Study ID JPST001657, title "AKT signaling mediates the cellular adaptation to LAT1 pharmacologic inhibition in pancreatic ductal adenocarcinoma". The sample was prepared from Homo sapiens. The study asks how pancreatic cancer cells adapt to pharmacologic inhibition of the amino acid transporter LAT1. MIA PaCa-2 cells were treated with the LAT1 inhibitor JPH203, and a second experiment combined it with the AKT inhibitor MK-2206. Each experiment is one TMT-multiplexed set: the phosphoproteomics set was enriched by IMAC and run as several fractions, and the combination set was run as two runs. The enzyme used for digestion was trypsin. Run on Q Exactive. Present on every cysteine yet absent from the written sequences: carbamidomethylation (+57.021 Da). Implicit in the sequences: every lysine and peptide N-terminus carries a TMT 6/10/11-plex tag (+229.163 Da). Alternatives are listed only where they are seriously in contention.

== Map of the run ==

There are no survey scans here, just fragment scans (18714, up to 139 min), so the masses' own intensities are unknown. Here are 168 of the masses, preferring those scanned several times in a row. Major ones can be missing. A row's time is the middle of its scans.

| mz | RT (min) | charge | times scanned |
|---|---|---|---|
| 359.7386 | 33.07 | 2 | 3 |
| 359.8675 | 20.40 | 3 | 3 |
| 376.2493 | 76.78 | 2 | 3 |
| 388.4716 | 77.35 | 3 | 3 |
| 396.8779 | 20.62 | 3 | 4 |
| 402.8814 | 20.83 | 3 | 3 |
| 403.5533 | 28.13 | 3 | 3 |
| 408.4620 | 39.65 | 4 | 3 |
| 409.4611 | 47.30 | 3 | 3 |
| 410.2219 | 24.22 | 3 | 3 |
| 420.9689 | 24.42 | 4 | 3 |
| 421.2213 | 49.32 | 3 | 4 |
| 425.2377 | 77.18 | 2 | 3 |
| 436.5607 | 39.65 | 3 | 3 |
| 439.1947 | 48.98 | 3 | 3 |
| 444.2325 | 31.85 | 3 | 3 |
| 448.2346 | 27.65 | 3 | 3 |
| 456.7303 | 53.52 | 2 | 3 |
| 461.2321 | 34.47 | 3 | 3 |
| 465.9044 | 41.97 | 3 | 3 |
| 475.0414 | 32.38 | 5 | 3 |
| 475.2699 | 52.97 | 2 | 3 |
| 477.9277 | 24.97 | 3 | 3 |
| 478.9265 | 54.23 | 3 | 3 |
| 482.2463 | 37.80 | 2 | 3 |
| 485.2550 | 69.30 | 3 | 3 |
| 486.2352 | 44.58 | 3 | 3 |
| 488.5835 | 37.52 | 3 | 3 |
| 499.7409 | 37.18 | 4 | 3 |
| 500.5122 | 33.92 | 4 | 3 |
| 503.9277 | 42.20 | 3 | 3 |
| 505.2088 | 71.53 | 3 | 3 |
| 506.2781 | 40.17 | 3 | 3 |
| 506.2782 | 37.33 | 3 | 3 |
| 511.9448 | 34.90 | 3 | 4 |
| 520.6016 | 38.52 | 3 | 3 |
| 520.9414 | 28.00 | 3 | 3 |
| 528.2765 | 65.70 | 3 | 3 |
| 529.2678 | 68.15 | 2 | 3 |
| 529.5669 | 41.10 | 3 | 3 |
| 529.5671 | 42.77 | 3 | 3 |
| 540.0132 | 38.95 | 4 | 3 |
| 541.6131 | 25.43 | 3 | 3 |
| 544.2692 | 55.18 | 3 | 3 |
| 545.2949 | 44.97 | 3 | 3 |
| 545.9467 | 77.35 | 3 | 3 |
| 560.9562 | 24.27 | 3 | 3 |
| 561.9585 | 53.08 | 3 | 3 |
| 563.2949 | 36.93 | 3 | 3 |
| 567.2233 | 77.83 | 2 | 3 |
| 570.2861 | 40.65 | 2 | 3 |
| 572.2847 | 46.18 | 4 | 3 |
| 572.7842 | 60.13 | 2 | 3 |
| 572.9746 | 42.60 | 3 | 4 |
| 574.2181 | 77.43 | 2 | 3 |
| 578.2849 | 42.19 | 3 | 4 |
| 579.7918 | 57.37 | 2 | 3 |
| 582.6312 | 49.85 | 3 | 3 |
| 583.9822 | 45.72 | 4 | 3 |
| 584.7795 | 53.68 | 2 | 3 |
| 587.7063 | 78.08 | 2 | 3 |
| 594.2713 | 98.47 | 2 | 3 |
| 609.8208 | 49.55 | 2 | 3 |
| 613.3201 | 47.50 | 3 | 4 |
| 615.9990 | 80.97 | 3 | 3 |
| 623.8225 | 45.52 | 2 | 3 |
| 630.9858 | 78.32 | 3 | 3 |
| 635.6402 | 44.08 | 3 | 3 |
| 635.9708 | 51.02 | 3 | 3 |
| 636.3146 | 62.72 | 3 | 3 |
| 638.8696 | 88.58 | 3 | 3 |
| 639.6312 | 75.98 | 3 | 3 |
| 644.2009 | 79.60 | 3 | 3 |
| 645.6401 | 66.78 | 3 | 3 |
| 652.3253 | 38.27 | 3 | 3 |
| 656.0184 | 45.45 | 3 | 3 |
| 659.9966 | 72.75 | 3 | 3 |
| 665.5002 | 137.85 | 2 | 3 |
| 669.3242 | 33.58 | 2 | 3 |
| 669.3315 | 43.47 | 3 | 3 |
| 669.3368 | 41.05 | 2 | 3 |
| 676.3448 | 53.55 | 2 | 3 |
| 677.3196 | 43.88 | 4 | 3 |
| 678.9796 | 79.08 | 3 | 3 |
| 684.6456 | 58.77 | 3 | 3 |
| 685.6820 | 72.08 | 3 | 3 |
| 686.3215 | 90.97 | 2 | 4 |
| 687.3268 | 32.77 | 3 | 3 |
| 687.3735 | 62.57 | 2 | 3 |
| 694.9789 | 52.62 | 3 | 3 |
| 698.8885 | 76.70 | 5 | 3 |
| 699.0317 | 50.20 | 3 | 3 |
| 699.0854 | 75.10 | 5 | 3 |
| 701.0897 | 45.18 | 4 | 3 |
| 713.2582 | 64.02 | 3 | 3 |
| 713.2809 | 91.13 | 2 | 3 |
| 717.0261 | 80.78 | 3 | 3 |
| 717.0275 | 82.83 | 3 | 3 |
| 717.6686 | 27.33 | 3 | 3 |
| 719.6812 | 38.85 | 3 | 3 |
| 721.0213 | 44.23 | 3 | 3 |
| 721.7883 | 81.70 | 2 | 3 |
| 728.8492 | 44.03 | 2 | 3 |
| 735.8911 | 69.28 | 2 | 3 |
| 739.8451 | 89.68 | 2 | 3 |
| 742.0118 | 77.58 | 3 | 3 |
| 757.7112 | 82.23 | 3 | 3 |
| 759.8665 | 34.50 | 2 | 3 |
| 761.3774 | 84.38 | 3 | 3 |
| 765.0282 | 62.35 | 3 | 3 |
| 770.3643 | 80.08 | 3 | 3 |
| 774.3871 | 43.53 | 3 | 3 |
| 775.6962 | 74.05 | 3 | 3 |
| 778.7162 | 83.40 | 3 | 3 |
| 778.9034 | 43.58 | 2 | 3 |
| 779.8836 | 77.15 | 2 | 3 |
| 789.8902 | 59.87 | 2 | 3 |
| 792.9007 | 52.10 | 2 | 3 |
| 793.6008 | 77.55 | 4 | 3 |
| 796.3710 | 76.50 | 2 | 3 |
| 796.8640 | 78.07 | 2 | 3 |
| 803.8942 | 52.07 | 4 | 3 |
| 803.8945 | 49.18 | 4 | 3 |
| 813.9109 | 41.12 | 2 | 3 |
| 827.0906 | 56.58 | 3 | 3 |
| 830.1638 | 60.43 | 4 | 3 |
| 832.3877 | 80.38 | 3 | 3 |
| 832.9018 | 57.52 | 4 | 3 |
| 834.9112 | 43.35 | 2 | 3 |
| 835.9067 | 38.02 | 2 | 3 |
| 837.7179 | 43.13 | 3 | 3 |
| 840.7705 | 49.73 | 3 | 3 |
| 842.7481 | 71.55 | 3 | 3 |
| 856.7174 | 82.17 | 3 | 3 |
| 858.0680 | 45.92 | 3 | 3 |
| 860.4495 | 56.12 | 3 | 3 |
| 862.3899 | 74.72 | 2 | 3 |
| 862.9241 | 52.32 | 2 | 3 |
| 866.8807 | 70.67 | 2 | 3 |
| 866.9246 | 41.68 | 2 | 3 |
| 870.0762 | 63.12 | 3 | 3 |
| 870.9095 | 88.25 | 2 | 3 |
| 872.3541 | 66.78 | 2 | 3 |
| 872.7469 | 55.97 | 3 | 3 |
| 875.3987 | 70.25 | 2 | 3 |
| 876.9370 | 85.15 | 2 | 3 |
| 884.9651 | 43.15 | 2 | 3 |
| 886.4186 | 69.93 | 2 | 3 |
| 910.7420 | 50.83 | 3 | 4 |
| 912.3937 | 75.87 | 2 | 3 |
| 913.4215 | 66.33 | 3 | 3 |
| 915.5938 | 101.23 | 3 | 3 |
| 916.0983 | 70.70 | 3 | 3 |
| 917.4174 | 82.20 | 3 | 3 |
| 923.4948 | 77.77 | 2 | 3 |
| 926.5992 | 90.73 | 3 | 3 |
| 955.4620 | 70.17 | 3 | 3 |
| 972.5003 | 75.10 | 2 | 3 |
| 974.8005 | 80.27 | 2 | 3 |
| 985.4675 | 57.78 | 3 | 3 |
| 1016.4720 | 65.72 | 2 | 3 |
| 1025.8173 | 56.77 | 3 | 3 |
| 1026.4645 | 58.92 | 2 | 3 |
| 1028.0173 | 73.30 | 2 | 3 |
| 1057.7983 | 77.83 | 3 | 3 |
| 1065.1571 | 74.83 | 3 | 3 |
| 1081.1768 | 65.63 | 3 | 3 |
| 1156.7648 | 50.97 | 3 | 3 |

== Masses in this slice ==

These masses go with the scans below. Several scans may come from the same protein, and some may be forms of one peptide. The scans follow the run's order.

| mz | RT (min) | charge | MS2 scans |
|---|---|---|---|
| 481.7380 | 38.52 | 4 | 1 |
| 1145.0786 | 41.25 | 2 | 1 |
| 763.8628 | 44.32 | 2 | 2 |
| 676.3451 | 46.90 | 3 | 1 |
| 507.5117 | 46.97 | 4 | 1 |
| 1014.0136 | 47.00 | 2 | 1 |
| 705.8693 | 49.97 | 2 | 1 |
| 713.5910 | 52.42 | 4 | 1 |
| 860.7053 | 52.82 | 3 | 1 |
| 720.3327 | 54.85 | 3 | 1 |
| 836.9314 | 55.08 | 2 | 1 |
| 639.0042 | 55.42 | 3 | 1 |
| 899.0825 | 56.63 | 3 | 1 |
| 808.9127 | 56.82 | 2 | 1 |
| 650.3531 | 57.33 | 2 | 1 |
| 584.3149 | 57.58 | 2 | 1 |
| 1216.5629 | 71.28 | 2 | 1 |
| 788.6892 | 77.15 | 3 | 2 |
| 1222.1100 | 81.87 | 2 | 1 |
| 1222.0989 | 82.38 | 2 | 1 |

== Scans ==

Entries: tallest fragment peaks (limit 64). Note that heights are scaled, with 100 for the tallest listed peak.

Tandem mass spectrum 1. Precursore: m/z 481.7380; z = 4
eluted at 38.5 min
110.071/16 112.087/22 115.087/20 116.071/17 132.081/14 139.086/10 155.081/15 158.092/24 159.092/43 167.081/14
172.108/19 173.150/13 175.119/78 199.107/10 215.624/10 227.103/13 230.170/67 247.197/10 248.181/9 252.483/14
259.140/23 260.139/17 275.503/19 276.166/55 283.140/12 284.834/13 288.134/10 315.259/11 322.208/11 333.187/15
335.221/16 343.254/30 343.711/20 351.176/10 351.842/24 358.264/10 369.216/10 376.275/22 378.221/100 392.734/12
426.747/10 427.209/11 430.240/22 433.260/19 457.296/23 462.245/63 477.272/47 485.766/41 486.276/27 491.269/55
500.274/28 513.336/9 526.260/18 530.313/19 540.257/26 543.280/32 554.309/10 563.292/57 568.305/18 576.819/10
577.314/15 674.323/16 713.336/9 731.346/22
Matched peaks:
110.07	immonium H
112.09	immonium R-NH3
230.17	tag ion
315.26	a1
335.22	y3²⁺
343.25	b1
358.26	y1-H2O
376.28	y1
392.73	y4²⁺
457.30	b2
485.77	y6²⁺
513.34	y2
Sequence: LNSS(ph)ENGEDRHK (50%) / LNS(ph)SENGEDRHK (40%)
The doubt is over which residue is modified.

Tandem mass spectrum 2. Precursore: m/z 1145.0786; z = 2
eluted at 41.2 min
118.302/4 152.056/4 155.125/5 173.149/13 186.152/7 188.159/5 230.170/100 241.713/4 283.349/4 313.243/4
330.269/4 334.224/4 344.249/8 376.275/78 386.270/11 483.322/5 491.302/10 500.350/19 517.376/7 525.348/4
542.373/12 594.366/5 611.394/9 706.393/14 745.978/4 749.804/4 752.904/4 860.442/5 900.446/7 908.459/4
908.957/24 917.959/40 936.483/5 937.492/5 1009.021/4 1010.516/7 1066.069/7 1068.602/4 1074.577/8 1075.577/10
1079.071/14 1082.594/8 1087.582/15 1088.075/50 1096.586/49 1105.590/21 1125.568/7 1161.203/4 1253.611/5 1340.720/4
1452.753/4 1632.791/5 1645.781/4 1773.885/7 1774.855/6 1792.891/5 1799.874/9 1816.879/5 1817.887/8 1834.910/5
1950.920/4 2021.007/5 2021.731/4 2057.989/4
Matched peaks:
230.17	tag ion
376.28	y1
386.27	b1
491.30	y2
525.35	b2-NH3
542.37	b2
611.39	b3-H3PO4
706.39	y4
908.46	b14-H3PO4²⁺
936.48	y6
937.49	y6 M+1
1253.61	y9
Sequence: RRS(ph)EVVESTTESQDK (85%) / RRSEVVEST(ph)TESQDK (10%)
The doubt is over which residue is modified.

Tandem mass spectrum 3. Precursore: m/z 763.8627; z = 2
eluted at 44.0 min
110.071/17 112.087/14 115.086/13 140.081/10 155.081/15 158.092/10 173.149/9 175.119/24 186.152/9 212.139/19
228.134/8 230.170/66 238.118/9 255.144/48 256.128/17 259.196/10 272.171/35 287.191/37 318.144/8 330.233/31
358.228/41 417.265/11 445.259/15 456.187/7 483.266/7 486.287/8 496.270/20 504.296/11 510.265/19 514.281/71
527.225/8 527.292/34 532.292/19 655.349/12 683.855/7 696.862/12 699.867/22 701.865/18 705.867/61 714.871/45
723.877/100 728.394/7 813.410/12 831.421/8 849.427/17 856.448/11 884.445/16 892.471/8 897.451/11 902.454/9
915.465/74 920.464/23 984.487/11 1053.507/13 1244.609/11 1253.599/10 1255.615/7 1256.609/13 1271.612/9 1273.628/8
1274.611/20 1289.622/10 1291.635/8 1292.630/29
Matched peaks:
112.09	immonium R-NH3
155.08	int(PG)
158.09	y1-NH3
175.12	y1
230.17	tag ion
238.12	int(PGT-H2O)
255.14	y2-NH3
256.13	int(PGT)
259.20	a1
272.17	y2
287.19	b1
318.14	int(PYG)
330.23	a2
358.23	b2
417.27	a3
445.26	b3
510.27	y5-NH3
514.28	b4-H3PO4
527.29	y5
655.35	y7
714.87	precursor-H3PO4²⁺
831.42	b7-H3PO4
897.45	y9-H2O
902.45	b8-H3PO4
915.47	y9
984.49	y10-H3PO4
Sequence: GASS(ph)PYGAPGTPR (99%)

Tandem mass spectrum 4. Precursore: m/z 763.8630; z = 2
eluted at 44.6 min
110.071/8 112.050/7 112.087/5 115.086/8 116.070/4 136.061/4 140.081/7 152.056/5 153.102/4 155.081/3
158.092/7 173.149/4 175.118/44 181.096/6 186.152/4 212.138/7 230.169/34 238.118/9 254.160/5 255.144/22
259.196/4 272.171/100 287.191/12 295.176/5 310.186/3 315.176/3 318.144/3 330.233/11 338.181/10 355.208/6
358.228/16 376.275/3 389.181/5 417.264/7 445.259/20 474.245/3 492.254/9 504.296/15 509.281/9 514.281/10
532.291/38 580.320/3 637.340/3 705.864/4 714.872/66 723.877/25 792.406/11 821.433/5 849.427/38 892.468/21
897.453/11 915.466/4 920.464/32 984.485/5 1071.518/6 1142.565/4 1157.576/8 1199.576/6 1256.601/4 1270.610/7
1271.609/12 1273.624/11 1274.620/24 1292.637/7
Same precursor as scan 3. A modification may sit on another residue here, which would move the fragments between the two sites. The peaks in common include scan 3's b1, b2, b3, y1 and y2.
Matched peaks:
112.09	immonium R-NH3
155.08	int(PG)
158.09	y1-NH3
175.12	y1
230.17	tag ion
254.16	y2-H2O
255.14	y2-NH3
259.20	a1
272.17	y2
287.19	b1
318.14	int(PYG)
330.23	a2
355.21	y3-H3PO4
358.23	b2
389.18	int(PYGA)
417.26	a3
445.26	b3
504.30	a4
509.28	y5-H3PO4
514.28	b4-H2O
532.29	b4
580.32	y6-H3PO4
637.34	y7-H3PO4
714.87	precursor-H3PO4²⁺
792.41	b6
821.43	a7
849.43	b7
892.47	a8
897.45	y9-H3PO4
920.46	b8
984.49	y10-H3PO4
1071.52	y11-H3PO4
1142.57	y12-H3PO4
1157.58	b11-H3PO4
Sequence: GASSPYGAPGT(ph)PR (99%)

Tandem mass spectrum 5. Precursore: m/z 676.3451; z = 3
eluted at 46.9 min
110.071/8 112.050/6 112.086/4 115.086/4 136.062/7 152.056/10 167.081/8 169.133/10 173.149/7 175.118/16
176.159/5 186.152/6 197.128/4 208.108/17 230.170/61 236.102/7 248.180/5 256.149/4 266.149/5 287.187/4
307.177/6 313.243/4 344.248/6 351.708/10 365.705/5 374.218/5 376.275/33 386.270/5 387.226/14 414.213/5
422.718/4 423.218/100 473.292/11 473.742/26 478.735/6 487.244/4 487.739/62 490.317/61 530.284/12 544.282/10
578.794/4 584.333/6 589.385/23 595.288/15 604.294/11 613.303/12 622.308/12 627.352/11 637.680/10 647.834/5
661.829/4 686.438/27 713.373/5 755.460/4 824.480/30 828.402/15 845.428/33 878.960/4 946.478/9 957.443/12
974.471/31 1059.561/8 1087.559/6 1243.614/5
Matched peaks:
112.09	immonium R-NH3
169.13	int(PV-CO)
197.13	int(PV)
230.17	tag ion
365.71	b4²⁺
376.28	y1
386.27	b1
414.21	b5-H2O²⁺
423.22	b5²⁺
473.29	y2-NH3
478.74	b6-H2O²⁺
487.74	b6²⁺
490.32	y2
544.28	b7²⁺
578.79	b8-H3PO4²⁺
584.33	b3-NH3
589.39	y3
622.31	b9-H3PO4²⁺
686.44	y4
713.37	b4-NH3
755.46	y5-H2O
828.40	b5-NH3
845.43	b5
946.48	a6
957.44	b6-NH3
974.47	b6
1059.56	a7
1087.56	b7
1243.61	b9-H3PO4
Sequence: RSQEDEIS(ph)SPVNK (60%) / RSQEDEISS(ph)PVNK (40%)
The doubt is over which residue is modified.

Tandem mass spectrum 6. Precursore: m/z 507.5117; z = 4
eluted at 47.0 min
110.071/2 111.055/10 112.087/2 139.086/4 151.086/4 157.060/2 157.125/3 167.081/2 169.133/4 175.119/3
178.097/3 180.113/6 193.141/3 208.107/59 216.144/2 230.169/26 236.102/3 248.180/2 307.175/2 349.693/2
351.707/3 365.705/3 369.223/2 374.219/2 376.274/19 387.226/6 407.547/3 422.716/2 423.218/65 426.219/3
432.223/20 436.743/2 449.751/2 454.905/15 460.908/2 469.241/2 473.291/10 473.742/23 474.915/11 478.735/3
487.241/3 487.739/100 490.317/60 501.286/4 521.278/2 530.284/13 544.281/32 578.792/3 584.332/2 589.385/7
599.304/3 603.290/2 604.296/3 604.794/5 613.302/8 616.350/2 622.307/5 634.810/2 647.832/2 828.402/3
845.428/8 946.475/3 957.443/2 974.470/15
Matched peaks:
112.09	immonium R-NH3
230.17	tag ion
365.71	b4²⁺
376.27	y1
423.22	b5²⁺
473.29	y2-NH3
478.74	b6-H2O²⁺
487.74	b6²⁺
490.32	y2
544.28	b7²⁺
578.79	b8-H3PO4²⁺
584.33	b3-NH3
589.39	y3
622.31	b9-H3PO4²⁺
828.40	b5-NH3
845.43	b5
946.48	a6
957.44	b6-NH3
974.47	b6
Sequence: RSQEDEIS(ph)SPVNK (70%) / RSQEDEISS(ph)PVNK (25%)
The doubt is over which residue is modified.

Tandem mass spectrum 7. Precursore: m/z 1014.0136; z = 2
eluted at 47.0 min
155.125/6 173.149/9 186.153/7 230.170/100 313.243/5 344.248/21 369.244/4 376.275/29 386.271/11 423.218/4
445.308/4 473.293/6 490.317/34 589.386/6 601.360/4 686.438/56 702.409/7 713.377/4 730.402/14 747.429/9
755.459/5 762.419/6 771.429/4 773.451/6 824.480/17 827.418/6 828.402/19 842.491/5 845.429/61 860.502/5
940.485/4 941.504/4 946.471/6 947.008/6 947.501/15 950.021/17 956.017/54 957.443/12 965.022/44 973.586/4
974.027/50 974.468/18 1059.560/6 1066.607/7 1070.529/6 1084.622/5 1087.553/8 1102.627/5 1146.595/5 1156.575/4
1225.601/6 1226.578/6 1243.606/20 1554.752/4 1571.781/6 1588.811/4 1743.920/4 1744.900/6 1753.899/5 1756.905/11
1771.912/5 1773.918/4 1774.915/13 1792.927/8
Matched peaks:
230.17	tag ion
376.28	y1
386.27	b1
445.31	a2
473.29	y2-NH3
490.32	y2
589.39	y3
601.36	b3
686.44	y4
702.41	a4
713.38	b4-NH3
730.40	b4
755.46	y5-H3PO4
827.42	b5-H2O
828.40	b5-NH3
842.49	y6-H3PO4
845.43	b5
946.47	a6
957.44	b6-NH3
965.02	precursor-H3PO4²⁺
974.47	b6
1059.56	a7
1070.53	b7-NH3
1084.62	y8-H3PO4
1087.55	b7
1156.58	b8-H2O
1243.61	b9-H3PO4
Sequence: RSQEDEISS(ph)PVNK (95%) / RSQEDEIS(ph)SPVNK (5%)
The doubt is over which residue is modified.

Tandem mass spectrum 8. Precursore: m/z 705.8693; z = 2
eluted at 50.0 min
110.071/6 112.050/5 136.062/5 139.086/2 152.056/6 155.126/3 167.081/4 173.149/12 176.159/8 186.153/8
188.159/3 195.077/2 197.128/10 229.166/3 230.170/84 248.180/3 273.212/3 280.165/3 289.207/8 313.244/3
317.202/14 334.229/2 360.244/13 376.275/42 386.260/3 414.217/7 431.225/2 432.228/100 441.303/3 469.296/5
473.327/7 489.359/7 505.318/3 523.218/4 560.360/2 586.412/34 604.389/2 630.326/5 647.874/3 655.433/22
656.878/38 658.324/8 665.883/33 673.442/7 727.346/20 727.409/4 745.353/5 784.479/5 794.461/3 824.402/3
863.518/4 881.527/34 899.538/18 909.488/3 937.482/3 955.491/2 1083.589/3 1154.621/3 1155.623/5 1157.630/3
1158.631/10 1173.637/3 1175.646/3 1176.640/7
Matched peaks:
230.17	tag ion
289.21	a1
317.20	b1
376.28	y1
414.22	b2-H2O
432.23	b2
489.36	y2
586.41	y3
630.33	a4
655.43	y4-H3PO4
656.88	precursor-H3PO4²⁺
658.32	b4
727.35	b5-H3PO4
784.48	y5-H3PO4
824.40	b6-H3PO4
881.53	y6-H3PO4
937.48	b7-H3PO4
Sequence: SDPES(ph)PIK (99%)

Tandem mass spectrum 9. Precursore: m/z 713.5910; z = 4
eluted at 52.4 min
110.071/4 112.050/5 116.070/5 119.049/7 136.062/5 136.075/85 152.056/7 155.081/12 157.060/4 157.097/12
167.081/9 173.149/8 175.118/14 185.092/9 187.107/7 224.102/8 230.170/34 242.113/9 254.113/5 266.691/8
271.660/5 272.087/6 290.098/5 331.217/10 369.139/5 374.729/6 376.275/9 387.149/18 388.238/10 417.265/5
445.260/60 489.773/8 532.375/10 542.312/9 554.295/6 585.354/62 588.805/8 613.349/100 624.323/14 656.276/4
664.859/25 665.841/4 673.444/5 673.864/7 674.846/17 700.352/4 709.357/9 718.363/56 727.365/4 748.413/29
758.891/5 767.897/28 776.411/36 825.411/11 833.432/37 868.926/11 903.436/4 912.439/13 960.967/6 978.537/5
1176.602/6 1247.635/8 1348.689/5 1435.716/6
Matched peaks:
136.08	immonium Y
155.08	int(GP)
157.10	int(PS-CO)
167.08	int(PS-H2O)
175.12	y1
185.09	int(PS)
187.11	int(VS)
224.10	int(GPS-H2O)
230.17	tag ion
242.11	int(GPS)
266.69	y2²⁺
272.09	int(SSD-H2O)
290.10	int(SSD)
331.22	b1
374.73	y4²⁺
387.15	int(PSSD)
388.24	b2
417.27	a3
445.26	b3
489.77	y6²⁺
532.38	y2
542.31	b4
554.30	y7²⁺
585.35	a5
588.81	y8-H3PO4²⁺
613.35	b5
624.32	y9-H3PO4²⁺
674.85	y10-H3PO4²⁺
718.36	y11-H3PO4²⁺
748.41	a6
767.90	y12-H3PO4²⁺
776.41	b6
825.41	y13-H3PO4²⁺
833.43	b7
868.93	y14-H3PO4²⁺
912.44	y15-H3PO4²⁺
960.97	y16-H3PO4²⁺
978.54	y6
1176.60	y8-H3PO4
1247.64	y9-H3PO4
1348.69	y10-H3PO4
1435.72	y11-H3PO4
Sequence: TGGPAYGPSSDVSTAS(ph)ETESEKR (99%)

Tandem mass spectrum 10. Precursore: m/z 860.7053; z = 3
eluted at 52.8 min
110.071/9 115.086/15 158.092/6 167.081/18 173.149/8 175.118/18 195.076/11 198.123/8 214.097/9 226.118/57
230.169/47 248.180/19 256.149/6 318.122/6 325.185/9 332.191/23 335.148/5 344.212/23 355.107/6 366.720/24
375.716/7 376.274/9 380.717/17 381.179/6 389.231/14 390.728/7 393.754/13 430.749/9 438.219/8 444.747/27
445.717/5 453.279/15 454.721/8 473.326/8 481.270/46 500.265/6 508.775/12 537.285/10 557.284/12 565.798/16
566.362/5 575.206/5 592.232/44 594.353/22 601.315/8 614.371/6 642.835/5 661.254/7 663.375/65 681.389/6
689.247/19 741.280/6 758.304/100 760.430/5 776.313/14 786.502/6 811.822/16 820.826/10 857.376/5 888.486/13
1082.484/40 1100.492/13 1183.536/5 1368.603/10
Matched peaks:
110.07	immonium H
158.09	y1-NH3
175.12	y1
198.12	int(PQ-CO)
226.12	int(PQ)
230.17	tag ion
318.12	y2-NH3
325.19	int(PQV)
332.19	b4-H3PO4²⁺
335.15	y2
344.21	b1
380.72	b5-H3PO4²⁺
381.18	b4²⁺
444.75	b6-H3PO4²⁺
453.28	a2
481.27	b2
508.78	b7-H3PO4²⁺
537.29	b8-H3PO4²⁺
565.80	b9-H3PO4²⁺
566.36	a3
575.21	y4-NH3
592.23	y4
594.35	b3
601.32	b10-H3PO4²⁺
661.25	y5-H3PO4
663.38	b4-H3PO4
758.30	y6-H3PO4
760.43	b5-H3PO4
857.38	y7-H3PO4
888.49	b6-H3PO4
1082.48	y9-H3PO4
1183.54	y10-H3PO4
1368.60	y13-H3PO4
Sequence: NHLS(ph)PQQGGATPQVPS(ph)PCCR (95%)

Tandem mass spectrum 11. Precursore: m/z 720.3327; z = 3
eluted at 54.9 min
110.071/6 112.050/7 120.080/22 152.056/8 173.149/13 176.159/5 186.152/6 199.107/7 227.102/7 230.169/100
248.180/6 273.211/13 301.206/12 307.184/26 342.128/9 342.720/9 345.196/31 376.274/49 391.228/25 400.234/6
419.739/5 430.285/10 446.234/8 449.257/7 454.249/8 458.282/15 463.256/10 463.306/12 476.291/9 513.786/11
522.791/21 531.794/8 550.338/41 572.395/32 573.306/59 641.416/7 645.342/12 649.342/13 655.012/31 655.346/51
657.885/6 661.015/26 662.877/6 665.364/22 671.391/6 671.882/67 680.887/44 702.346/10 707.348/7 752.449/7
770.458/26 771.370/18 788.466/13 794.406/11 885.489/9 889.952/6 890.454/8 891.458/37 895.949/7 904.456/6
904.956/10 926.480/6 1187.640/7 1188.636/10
Matched peaks:
120.08	immonium F
230.17	tag ion
273.21	a1
301.21	b1
307.18	b4-H3PO4²⁺
342.13	int(PED)
376.27	y1
400.23	b6-H3PO4²⁺
446.23	y6²⁺
463.31	y2
550.34	y3
665.36	y4
794.41	y5
891.46	y6
Sequence: ASS(ph)RVSGS(ph)FPEDSSK (45%) / AS(ph)SRVSGS(ph)FPEDSSK (35%) / ASS(ph)RVS(ph)GSFPEDSSK (5%) / AS(ph)SRVS(ph)GSFPEDSSK (5%)
The doubt is over which residue is modified.

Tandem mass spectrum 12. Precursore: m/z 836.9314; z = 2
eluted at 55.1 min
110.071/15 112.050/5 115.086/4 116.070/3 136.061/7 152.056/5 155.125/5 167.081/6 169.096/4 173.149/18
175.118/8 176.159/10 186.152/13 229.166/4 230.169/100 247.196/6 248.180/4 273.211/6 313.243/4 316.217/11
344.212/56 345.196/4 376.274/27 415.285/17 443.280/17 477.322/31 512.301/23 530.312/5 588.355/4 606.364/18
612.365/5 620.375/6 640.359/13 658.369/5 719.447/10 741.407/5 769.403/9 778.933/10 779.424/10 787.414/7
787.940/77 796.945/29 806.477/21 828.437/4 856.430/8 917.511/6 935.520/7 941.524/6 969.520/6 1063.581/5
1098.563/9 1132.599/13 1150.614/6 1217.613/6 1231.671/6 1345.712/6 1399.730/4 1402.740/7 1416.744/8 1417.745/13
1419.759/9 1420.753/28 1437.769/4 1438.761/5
Matched peaks:
230.17	tag ion
316.22	a1
344.21	b1
376.27	y1
415.29	a2
443.28	b2
477.32	y2
512.30	b3-H3PO4
588.36	y3-H2O
606.36	y3
640.36	b4-H3PO4
719.45	y4
769.40	b5-H3PO4
787.94	precursor-H3PO4²⁺
806.48	y5
856.43	b6-H3PO4
917.51	y6-H2O
935.52	y6
969.52	b7-H3PO4
1063.58	y7
1098.56	b8-H3PO4
1132.60	y8-H3PO4
1231.67	y9-H3PO4
Sequence: NVS(ph)QESLETK (95%)

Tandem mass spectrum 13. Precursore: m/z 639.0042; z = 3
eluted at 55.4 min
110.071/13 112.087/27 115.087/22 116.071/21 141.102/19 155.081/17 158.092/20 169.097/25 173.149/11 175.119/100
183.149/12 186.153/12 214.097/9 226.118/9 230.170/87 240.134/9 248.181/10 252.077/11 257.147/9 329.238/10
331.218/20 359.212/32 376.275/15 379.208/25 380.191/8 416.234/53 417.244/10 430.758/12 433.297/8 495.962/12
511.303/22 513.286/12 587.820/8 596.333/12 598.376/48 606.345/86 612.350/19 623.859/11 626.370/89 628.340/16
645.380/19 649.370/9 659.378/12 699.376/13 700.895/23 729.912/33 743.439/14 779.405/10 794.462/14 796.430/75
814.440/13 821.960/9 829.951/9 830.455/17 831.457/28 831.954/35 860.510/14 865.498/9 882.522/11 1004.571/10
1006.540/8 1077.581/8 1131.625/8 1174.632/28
Matched peaks:
112.09	immonium R-NH3
141.10	int(PA-CO)
155.08	int(GP)
158.09	y1-NH3
169.10	int(PA)
175.12	y1
226.12	int(PAG)
230.17	tag ion
240.13	int(PAA)
331.22	a1
359.21	b1
416.23	b2
417.24	y3
511.30	b8²⁺
513.29	b3
596.33	y12-H3PO4²⁺
598.38	a4
606.35	precursor-H3PO4³⁺
623.86	b11²⁺
626.37	b4
628.34	y6-H3PO4
659.38	b12²⁺
699.38	y7-H3PO4
700.90	b13-H3PO4²⁺
729.91	y15-H3PO4²⁺
794.46	b6
796.43	y8-H3PO4
821.96	b15-H3PO4²⁺
865.50	b7
1004.57	b8-NH3
Sequence: EGPLPAARPAGAT(ph)LER (99%)

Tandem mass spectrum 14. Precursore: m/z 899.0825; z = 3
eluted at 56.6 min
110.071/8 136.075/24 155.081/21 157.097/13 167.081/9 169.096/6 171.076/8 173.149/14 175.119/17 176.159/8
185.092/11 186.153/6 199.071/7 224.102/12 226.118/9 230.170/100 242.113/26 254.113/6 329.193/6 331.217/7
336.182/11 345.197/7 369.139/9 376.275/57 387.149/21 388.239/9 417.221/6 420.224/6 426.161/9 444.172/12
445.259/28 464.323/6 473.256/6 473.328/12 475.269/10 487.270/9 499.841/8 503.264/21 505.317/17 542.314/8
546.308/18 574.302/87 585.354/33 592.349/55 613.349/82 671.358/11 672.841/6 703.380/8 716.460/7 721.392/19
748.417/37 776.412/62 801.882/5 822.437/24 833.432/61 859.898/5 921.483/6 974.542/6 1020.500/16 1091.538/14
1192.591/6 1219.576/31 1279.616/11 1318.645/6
Relative to scan 9, the neutral mass is about 156.11 Da lighter. Shared peaks include scan 9's b1, b2, b3, b4, b5, b6 and b7. Shifted by that mass: that scan's y2 to 376.28 (y1 here), y6 to 822.44 (y5 here).
Matched peaks:
136.08	immonium Y
155.08	int(GP)
157.10	int(PS-CO)
167.08	int(PS-H2O)
169.10	int(PA)
185.09	int(PS)
224.10	int(GPS-H2O)
226.12	int(GPA)
230.17	tag ion
242.11	int(GPS)
331.22	b1
376.28	y1
387.15	int(PSSD)
388.24	b2
445.26	b3
505.32	y2
542.31	b4
585.35	a5
592.35	y3
613.35	b5
703.38	y4-H2O
721.39	y4
748.42	a6
776.41	b6
822.44	y5
833.43	b7
1020.50	y7-H3PO4
1091.54	y8-H3PO4
1192.59	y9-H3PO4
1219.58	b11
1279.62	y10-H3PO4
1318.65	b12
Sequence: TGGPAYGPSSDVSTAS(ph)ETESEK (98%)

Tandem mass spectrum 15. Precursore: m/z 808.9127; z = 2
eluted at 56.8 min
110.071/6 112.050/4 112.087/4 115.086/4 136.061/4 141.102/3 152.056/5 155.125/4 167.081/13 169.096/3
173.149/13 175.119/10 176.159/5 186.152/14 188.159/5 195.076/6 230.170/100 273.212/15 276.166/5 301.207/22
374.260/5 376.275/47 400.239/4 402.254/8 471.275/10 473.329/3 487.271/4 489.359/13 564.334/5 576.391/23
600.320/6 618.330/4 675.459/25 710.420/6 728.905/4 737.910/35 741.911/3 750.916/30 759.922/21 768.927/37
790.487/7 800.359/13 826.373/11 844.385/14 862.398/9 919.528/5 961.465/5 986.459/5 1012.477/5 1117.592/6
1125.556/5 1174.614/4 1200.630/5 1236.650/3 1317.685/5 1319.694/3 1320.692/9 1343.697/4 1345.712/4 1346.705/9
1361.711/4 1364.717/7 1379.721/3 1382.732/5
Matched peaks:
230.17	tag ion
273.21	a1
301.21	b1
374.26	a2
376.28	y1
402.25	b2
471.28	b3-H3PO4
489.36	y2
576.39	y3
600.32	b4-H3PO4
675.46	y4
759.92	precursor-H3PO4²⁺
790.49	y5
844.39	b6-H3PO4
919.53	y6
1117.59	y8-H3PO4
Sequence: ATS(ph)EEDVSIK (99%)

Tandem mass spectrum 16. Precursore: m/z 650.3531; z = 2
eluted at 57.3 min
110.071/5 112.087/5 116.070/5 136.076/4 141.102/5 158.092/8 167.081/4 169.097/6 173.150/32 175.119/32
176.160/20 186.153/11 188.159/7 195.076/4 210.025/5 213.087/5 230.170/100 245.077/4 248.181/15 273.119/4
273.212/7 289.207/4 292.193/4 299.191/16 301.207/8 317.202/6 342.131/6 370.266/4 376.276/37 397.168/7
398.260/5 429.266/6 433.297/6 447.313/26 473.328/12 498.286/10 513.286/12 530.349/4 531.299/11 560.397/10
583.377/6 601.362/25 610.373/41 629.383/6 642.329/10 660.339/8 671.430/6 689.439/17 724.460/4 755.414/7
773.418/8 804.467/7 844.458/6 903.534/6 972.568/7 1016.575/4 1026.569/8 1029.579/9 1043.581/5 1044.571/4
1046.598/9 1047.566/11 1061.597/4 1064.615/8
Matched peaks:
230.17	tag ion
376.28	y1
397.17	b1
398.26	b2-H3PO4
447.31	y2
513.29	b3-H3PO4
560.40	y3
601.36	precursor-H3PO4²⁺
642.33	b4-H3PO4
671.43	y4-H2O
689.44	y4
755.41	b5-H3PO4
804.47	y5
903.53	y6
Sequence: S(ph)VDEIAK (99%)

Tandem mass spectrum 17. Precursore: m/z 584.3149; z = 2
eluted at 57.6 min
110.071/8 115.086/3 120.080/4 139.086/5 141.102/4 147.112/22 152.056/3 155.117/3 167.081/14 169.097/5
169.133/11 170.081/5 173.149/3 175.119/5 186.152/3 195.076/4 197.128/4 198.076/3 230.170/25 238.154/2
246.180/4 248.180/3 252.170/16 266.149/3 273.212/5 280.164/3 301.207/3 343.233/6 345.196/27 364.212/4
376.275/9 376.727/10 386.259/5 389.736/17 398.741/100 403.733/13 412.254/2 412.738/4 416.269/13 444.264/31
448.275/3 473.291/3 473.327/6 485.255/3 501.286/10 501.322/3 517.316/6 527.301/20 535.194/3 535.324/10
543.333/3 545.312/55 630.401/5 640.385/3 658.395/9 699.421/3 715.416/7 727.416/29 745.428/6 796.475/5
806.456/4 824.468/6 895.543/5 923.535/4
Matched peaks: nothing assigned
Sequence: no peptide assigned

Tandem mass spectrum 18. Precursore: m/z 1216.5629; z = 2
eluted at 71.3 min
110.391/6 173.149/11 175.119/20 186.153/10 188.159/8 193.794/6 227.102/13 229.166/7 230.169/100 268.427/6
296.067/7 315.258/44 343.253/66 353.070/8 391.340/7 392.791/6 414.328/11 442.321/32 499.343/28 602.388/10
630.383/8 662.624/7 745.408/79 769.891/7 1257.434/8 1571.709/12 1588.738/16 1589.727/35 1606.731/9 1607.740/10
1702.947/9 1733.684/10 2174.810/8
Matched peaks: nothing assigned
Sequence: no reliable match

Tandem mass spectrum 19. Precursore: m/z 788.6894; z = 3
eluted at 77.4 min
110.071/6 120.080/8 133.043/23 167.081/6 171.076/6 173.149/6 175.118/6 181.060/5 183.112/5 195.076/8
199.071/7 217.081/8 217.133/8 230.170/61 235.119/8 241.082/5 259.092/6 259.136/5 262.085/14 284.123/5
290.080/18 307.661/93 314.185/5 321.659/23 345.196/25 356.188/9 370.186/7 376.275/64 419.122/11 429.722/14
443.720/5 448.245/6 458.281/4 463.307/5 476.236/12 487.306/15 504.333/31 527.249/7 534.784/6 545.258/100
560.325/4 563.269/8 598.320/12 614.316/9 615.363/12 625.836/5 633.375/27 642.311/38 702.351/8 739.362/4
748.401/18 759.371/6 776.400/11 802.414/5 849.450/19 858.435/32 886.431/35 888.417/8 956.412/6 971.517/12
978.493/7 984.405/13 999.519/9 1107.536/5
Matched peaks:
120.08	immonium F
133.04	immonium C(cam)
199.07	int(TD-H2O)
217.08	int(TD)
230.17	tag ion
241.08	int(EE-H2O)
259.09	int(EE)
262.09	int(CE-CO)
290.08	int(CE)
345.20	b1
376.28	y1
419.12	int(CEE)
448.25	a2
476.24	b2
487.31	y2-NH3
504.33	y2
545.26	b3-H3PO4
615.36	y3-H2O
633.38	y3
642.31	b4-H3PO4
739.36	b5-H3PO4
748.40	y4
849.45	y5
886.43	b6-H3PO4
956.41	a6
978.49	y6
984.41	b6
999.52	b7-H3PO4
1107.54	y7
Sequence: DMS(ph)PPFICEETDEQK (99%)

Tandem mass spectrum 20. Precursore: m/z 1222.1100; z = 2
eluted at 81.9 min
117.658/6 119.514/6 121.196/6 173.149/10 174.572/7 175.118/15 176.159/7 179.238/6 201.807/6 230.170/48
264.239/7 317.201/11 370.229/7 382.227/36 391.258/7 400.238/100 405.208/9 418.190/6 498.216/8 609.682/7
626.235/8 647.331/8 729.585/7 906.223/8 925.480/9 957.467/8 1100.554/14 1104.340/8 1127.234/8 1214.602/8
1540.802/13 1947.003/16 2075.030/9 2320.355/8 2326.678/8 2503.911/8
Matched peaks:
175.12	y1
230.17	tag ion
317.20	b1
400.24	b2-H3PO4
405.21	y3
498.22	b2
647.33	y5
1100.55	y9
1214.60	y10
1540.80	y13
Sequence: ST(ph)PPPNNLVNPVQELETER (90%)

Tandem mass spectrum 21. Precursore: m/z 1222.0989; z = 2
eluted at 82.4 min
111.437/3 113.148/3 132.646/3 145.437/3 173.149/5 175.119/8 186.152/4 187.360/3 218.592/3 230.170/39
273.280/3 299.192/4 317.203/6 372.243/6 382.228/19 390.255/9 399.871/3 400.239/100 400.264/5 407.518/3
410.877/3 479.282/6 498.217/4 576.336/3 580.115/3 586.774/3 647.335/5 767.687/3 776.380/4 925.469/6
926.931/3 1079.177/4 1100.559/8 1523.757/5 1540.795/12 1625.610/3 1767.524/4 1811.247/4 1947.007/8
Same precursor as scan 20. Shared peaks include that scan's b1, b2, y1, y5, y9 and y13.
Matched peaks:
175.12	y1
230.17	tag ion
317.20	b1
400.24	b2-H3PO4
498.22	b2
647.34	y5
776.38	y6
1100.56	y9
1523.76	y13-NH3
1540.80	y13
Sequence: ST(ph)PPPNNLVNPVQELETER (85%) / none of these (15%)

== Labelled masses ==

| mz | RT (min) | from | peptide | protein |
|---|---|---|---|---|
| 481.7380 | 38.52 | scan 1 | LNSS(ph)ENGEDRHK (site uncertain) | RSRC2 |
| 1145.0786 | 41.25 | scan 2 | RRS(ph)EVVESTTESQDK (site uncertain) | RIF1 |
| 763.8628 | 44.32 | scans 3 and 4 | GASSPYGAPGT(ph)PR | RIF1 |
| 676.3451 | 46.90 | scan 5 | RSQEDEIS(ph)SPVNK (site uncertain) | RIF1 |
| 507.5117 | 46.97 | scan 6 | RSQEDEIS(ph)SPVNK (site uncertain) | RIF1 |
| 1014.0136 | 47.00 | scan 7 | RSQEDEISS(ph)PVNK (site uncertain) | RIF1 |
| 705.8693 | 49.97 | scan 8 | SDPES(ph)PIK | EHBP1 |
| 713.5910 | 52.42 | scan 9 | TGGPAYGPSSDVSTAS(ph)ETESEKR | FXR2 |
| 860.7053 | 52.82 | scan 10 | NHLS(ph)PQQGGATPQVPS(ph)PCCR | SENP3 |
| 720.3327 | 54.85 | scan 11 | ASS(ph)RVSGS(ph)FPEDSSK (site uncertain) | STX7 |
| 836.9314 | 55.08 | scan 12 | NVS(ph)QESLETK | RIF1 |
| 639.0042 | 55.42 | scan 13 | EGPLPAARPAGAT(ph)LER | ERBB2 |
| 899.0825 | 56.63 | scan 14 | TGGPAYGPSSDVSTAS(ph)ETESEK | FXR2 |
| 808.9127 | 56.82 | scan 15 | ATS(ph)EEDVSIK | RIF1 |
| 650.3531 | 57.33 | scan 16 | S(ph)VDEIAK | FAM83G |
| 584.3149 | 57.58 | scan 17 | unknown | - |
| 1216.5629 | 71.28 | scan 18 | unknown | - |
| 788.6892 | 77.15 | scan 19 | DMS(ph)PPFICEETDEQK | EHBP1 |
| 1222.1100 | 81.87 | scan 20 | ST(ph)PPPNNLVNPVQELETER | EHBP1 |
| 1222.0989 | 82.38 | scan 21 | ST(ph)PPPNNLVNPVQELETER | EHBP1 |

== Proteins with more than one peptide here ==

- Scans 2, 3, 4, 5, 6, 7, 12 and 15: 5 peptides of Telomere-associated protein RIF1 (RIF1, Q5UIP0). These scans cover residues 399-411, 1420-1434, 1606-1615, 1871-1880 and 2188-2200 of its 2472 residues.
- Scans 8, 19, 20 and 21: 3 peptides of EH domain-binding protein 1 (EHBP1, Q8NDI1). These scans cover residues 377-395, 708-722 and 747-754 of its 1231 residues.
- Scans 9 and 14: 2 peptides of RNA-binding protein FXR2 (FXR2, P51116). These scans cover residues 438-460 of its 673 residues.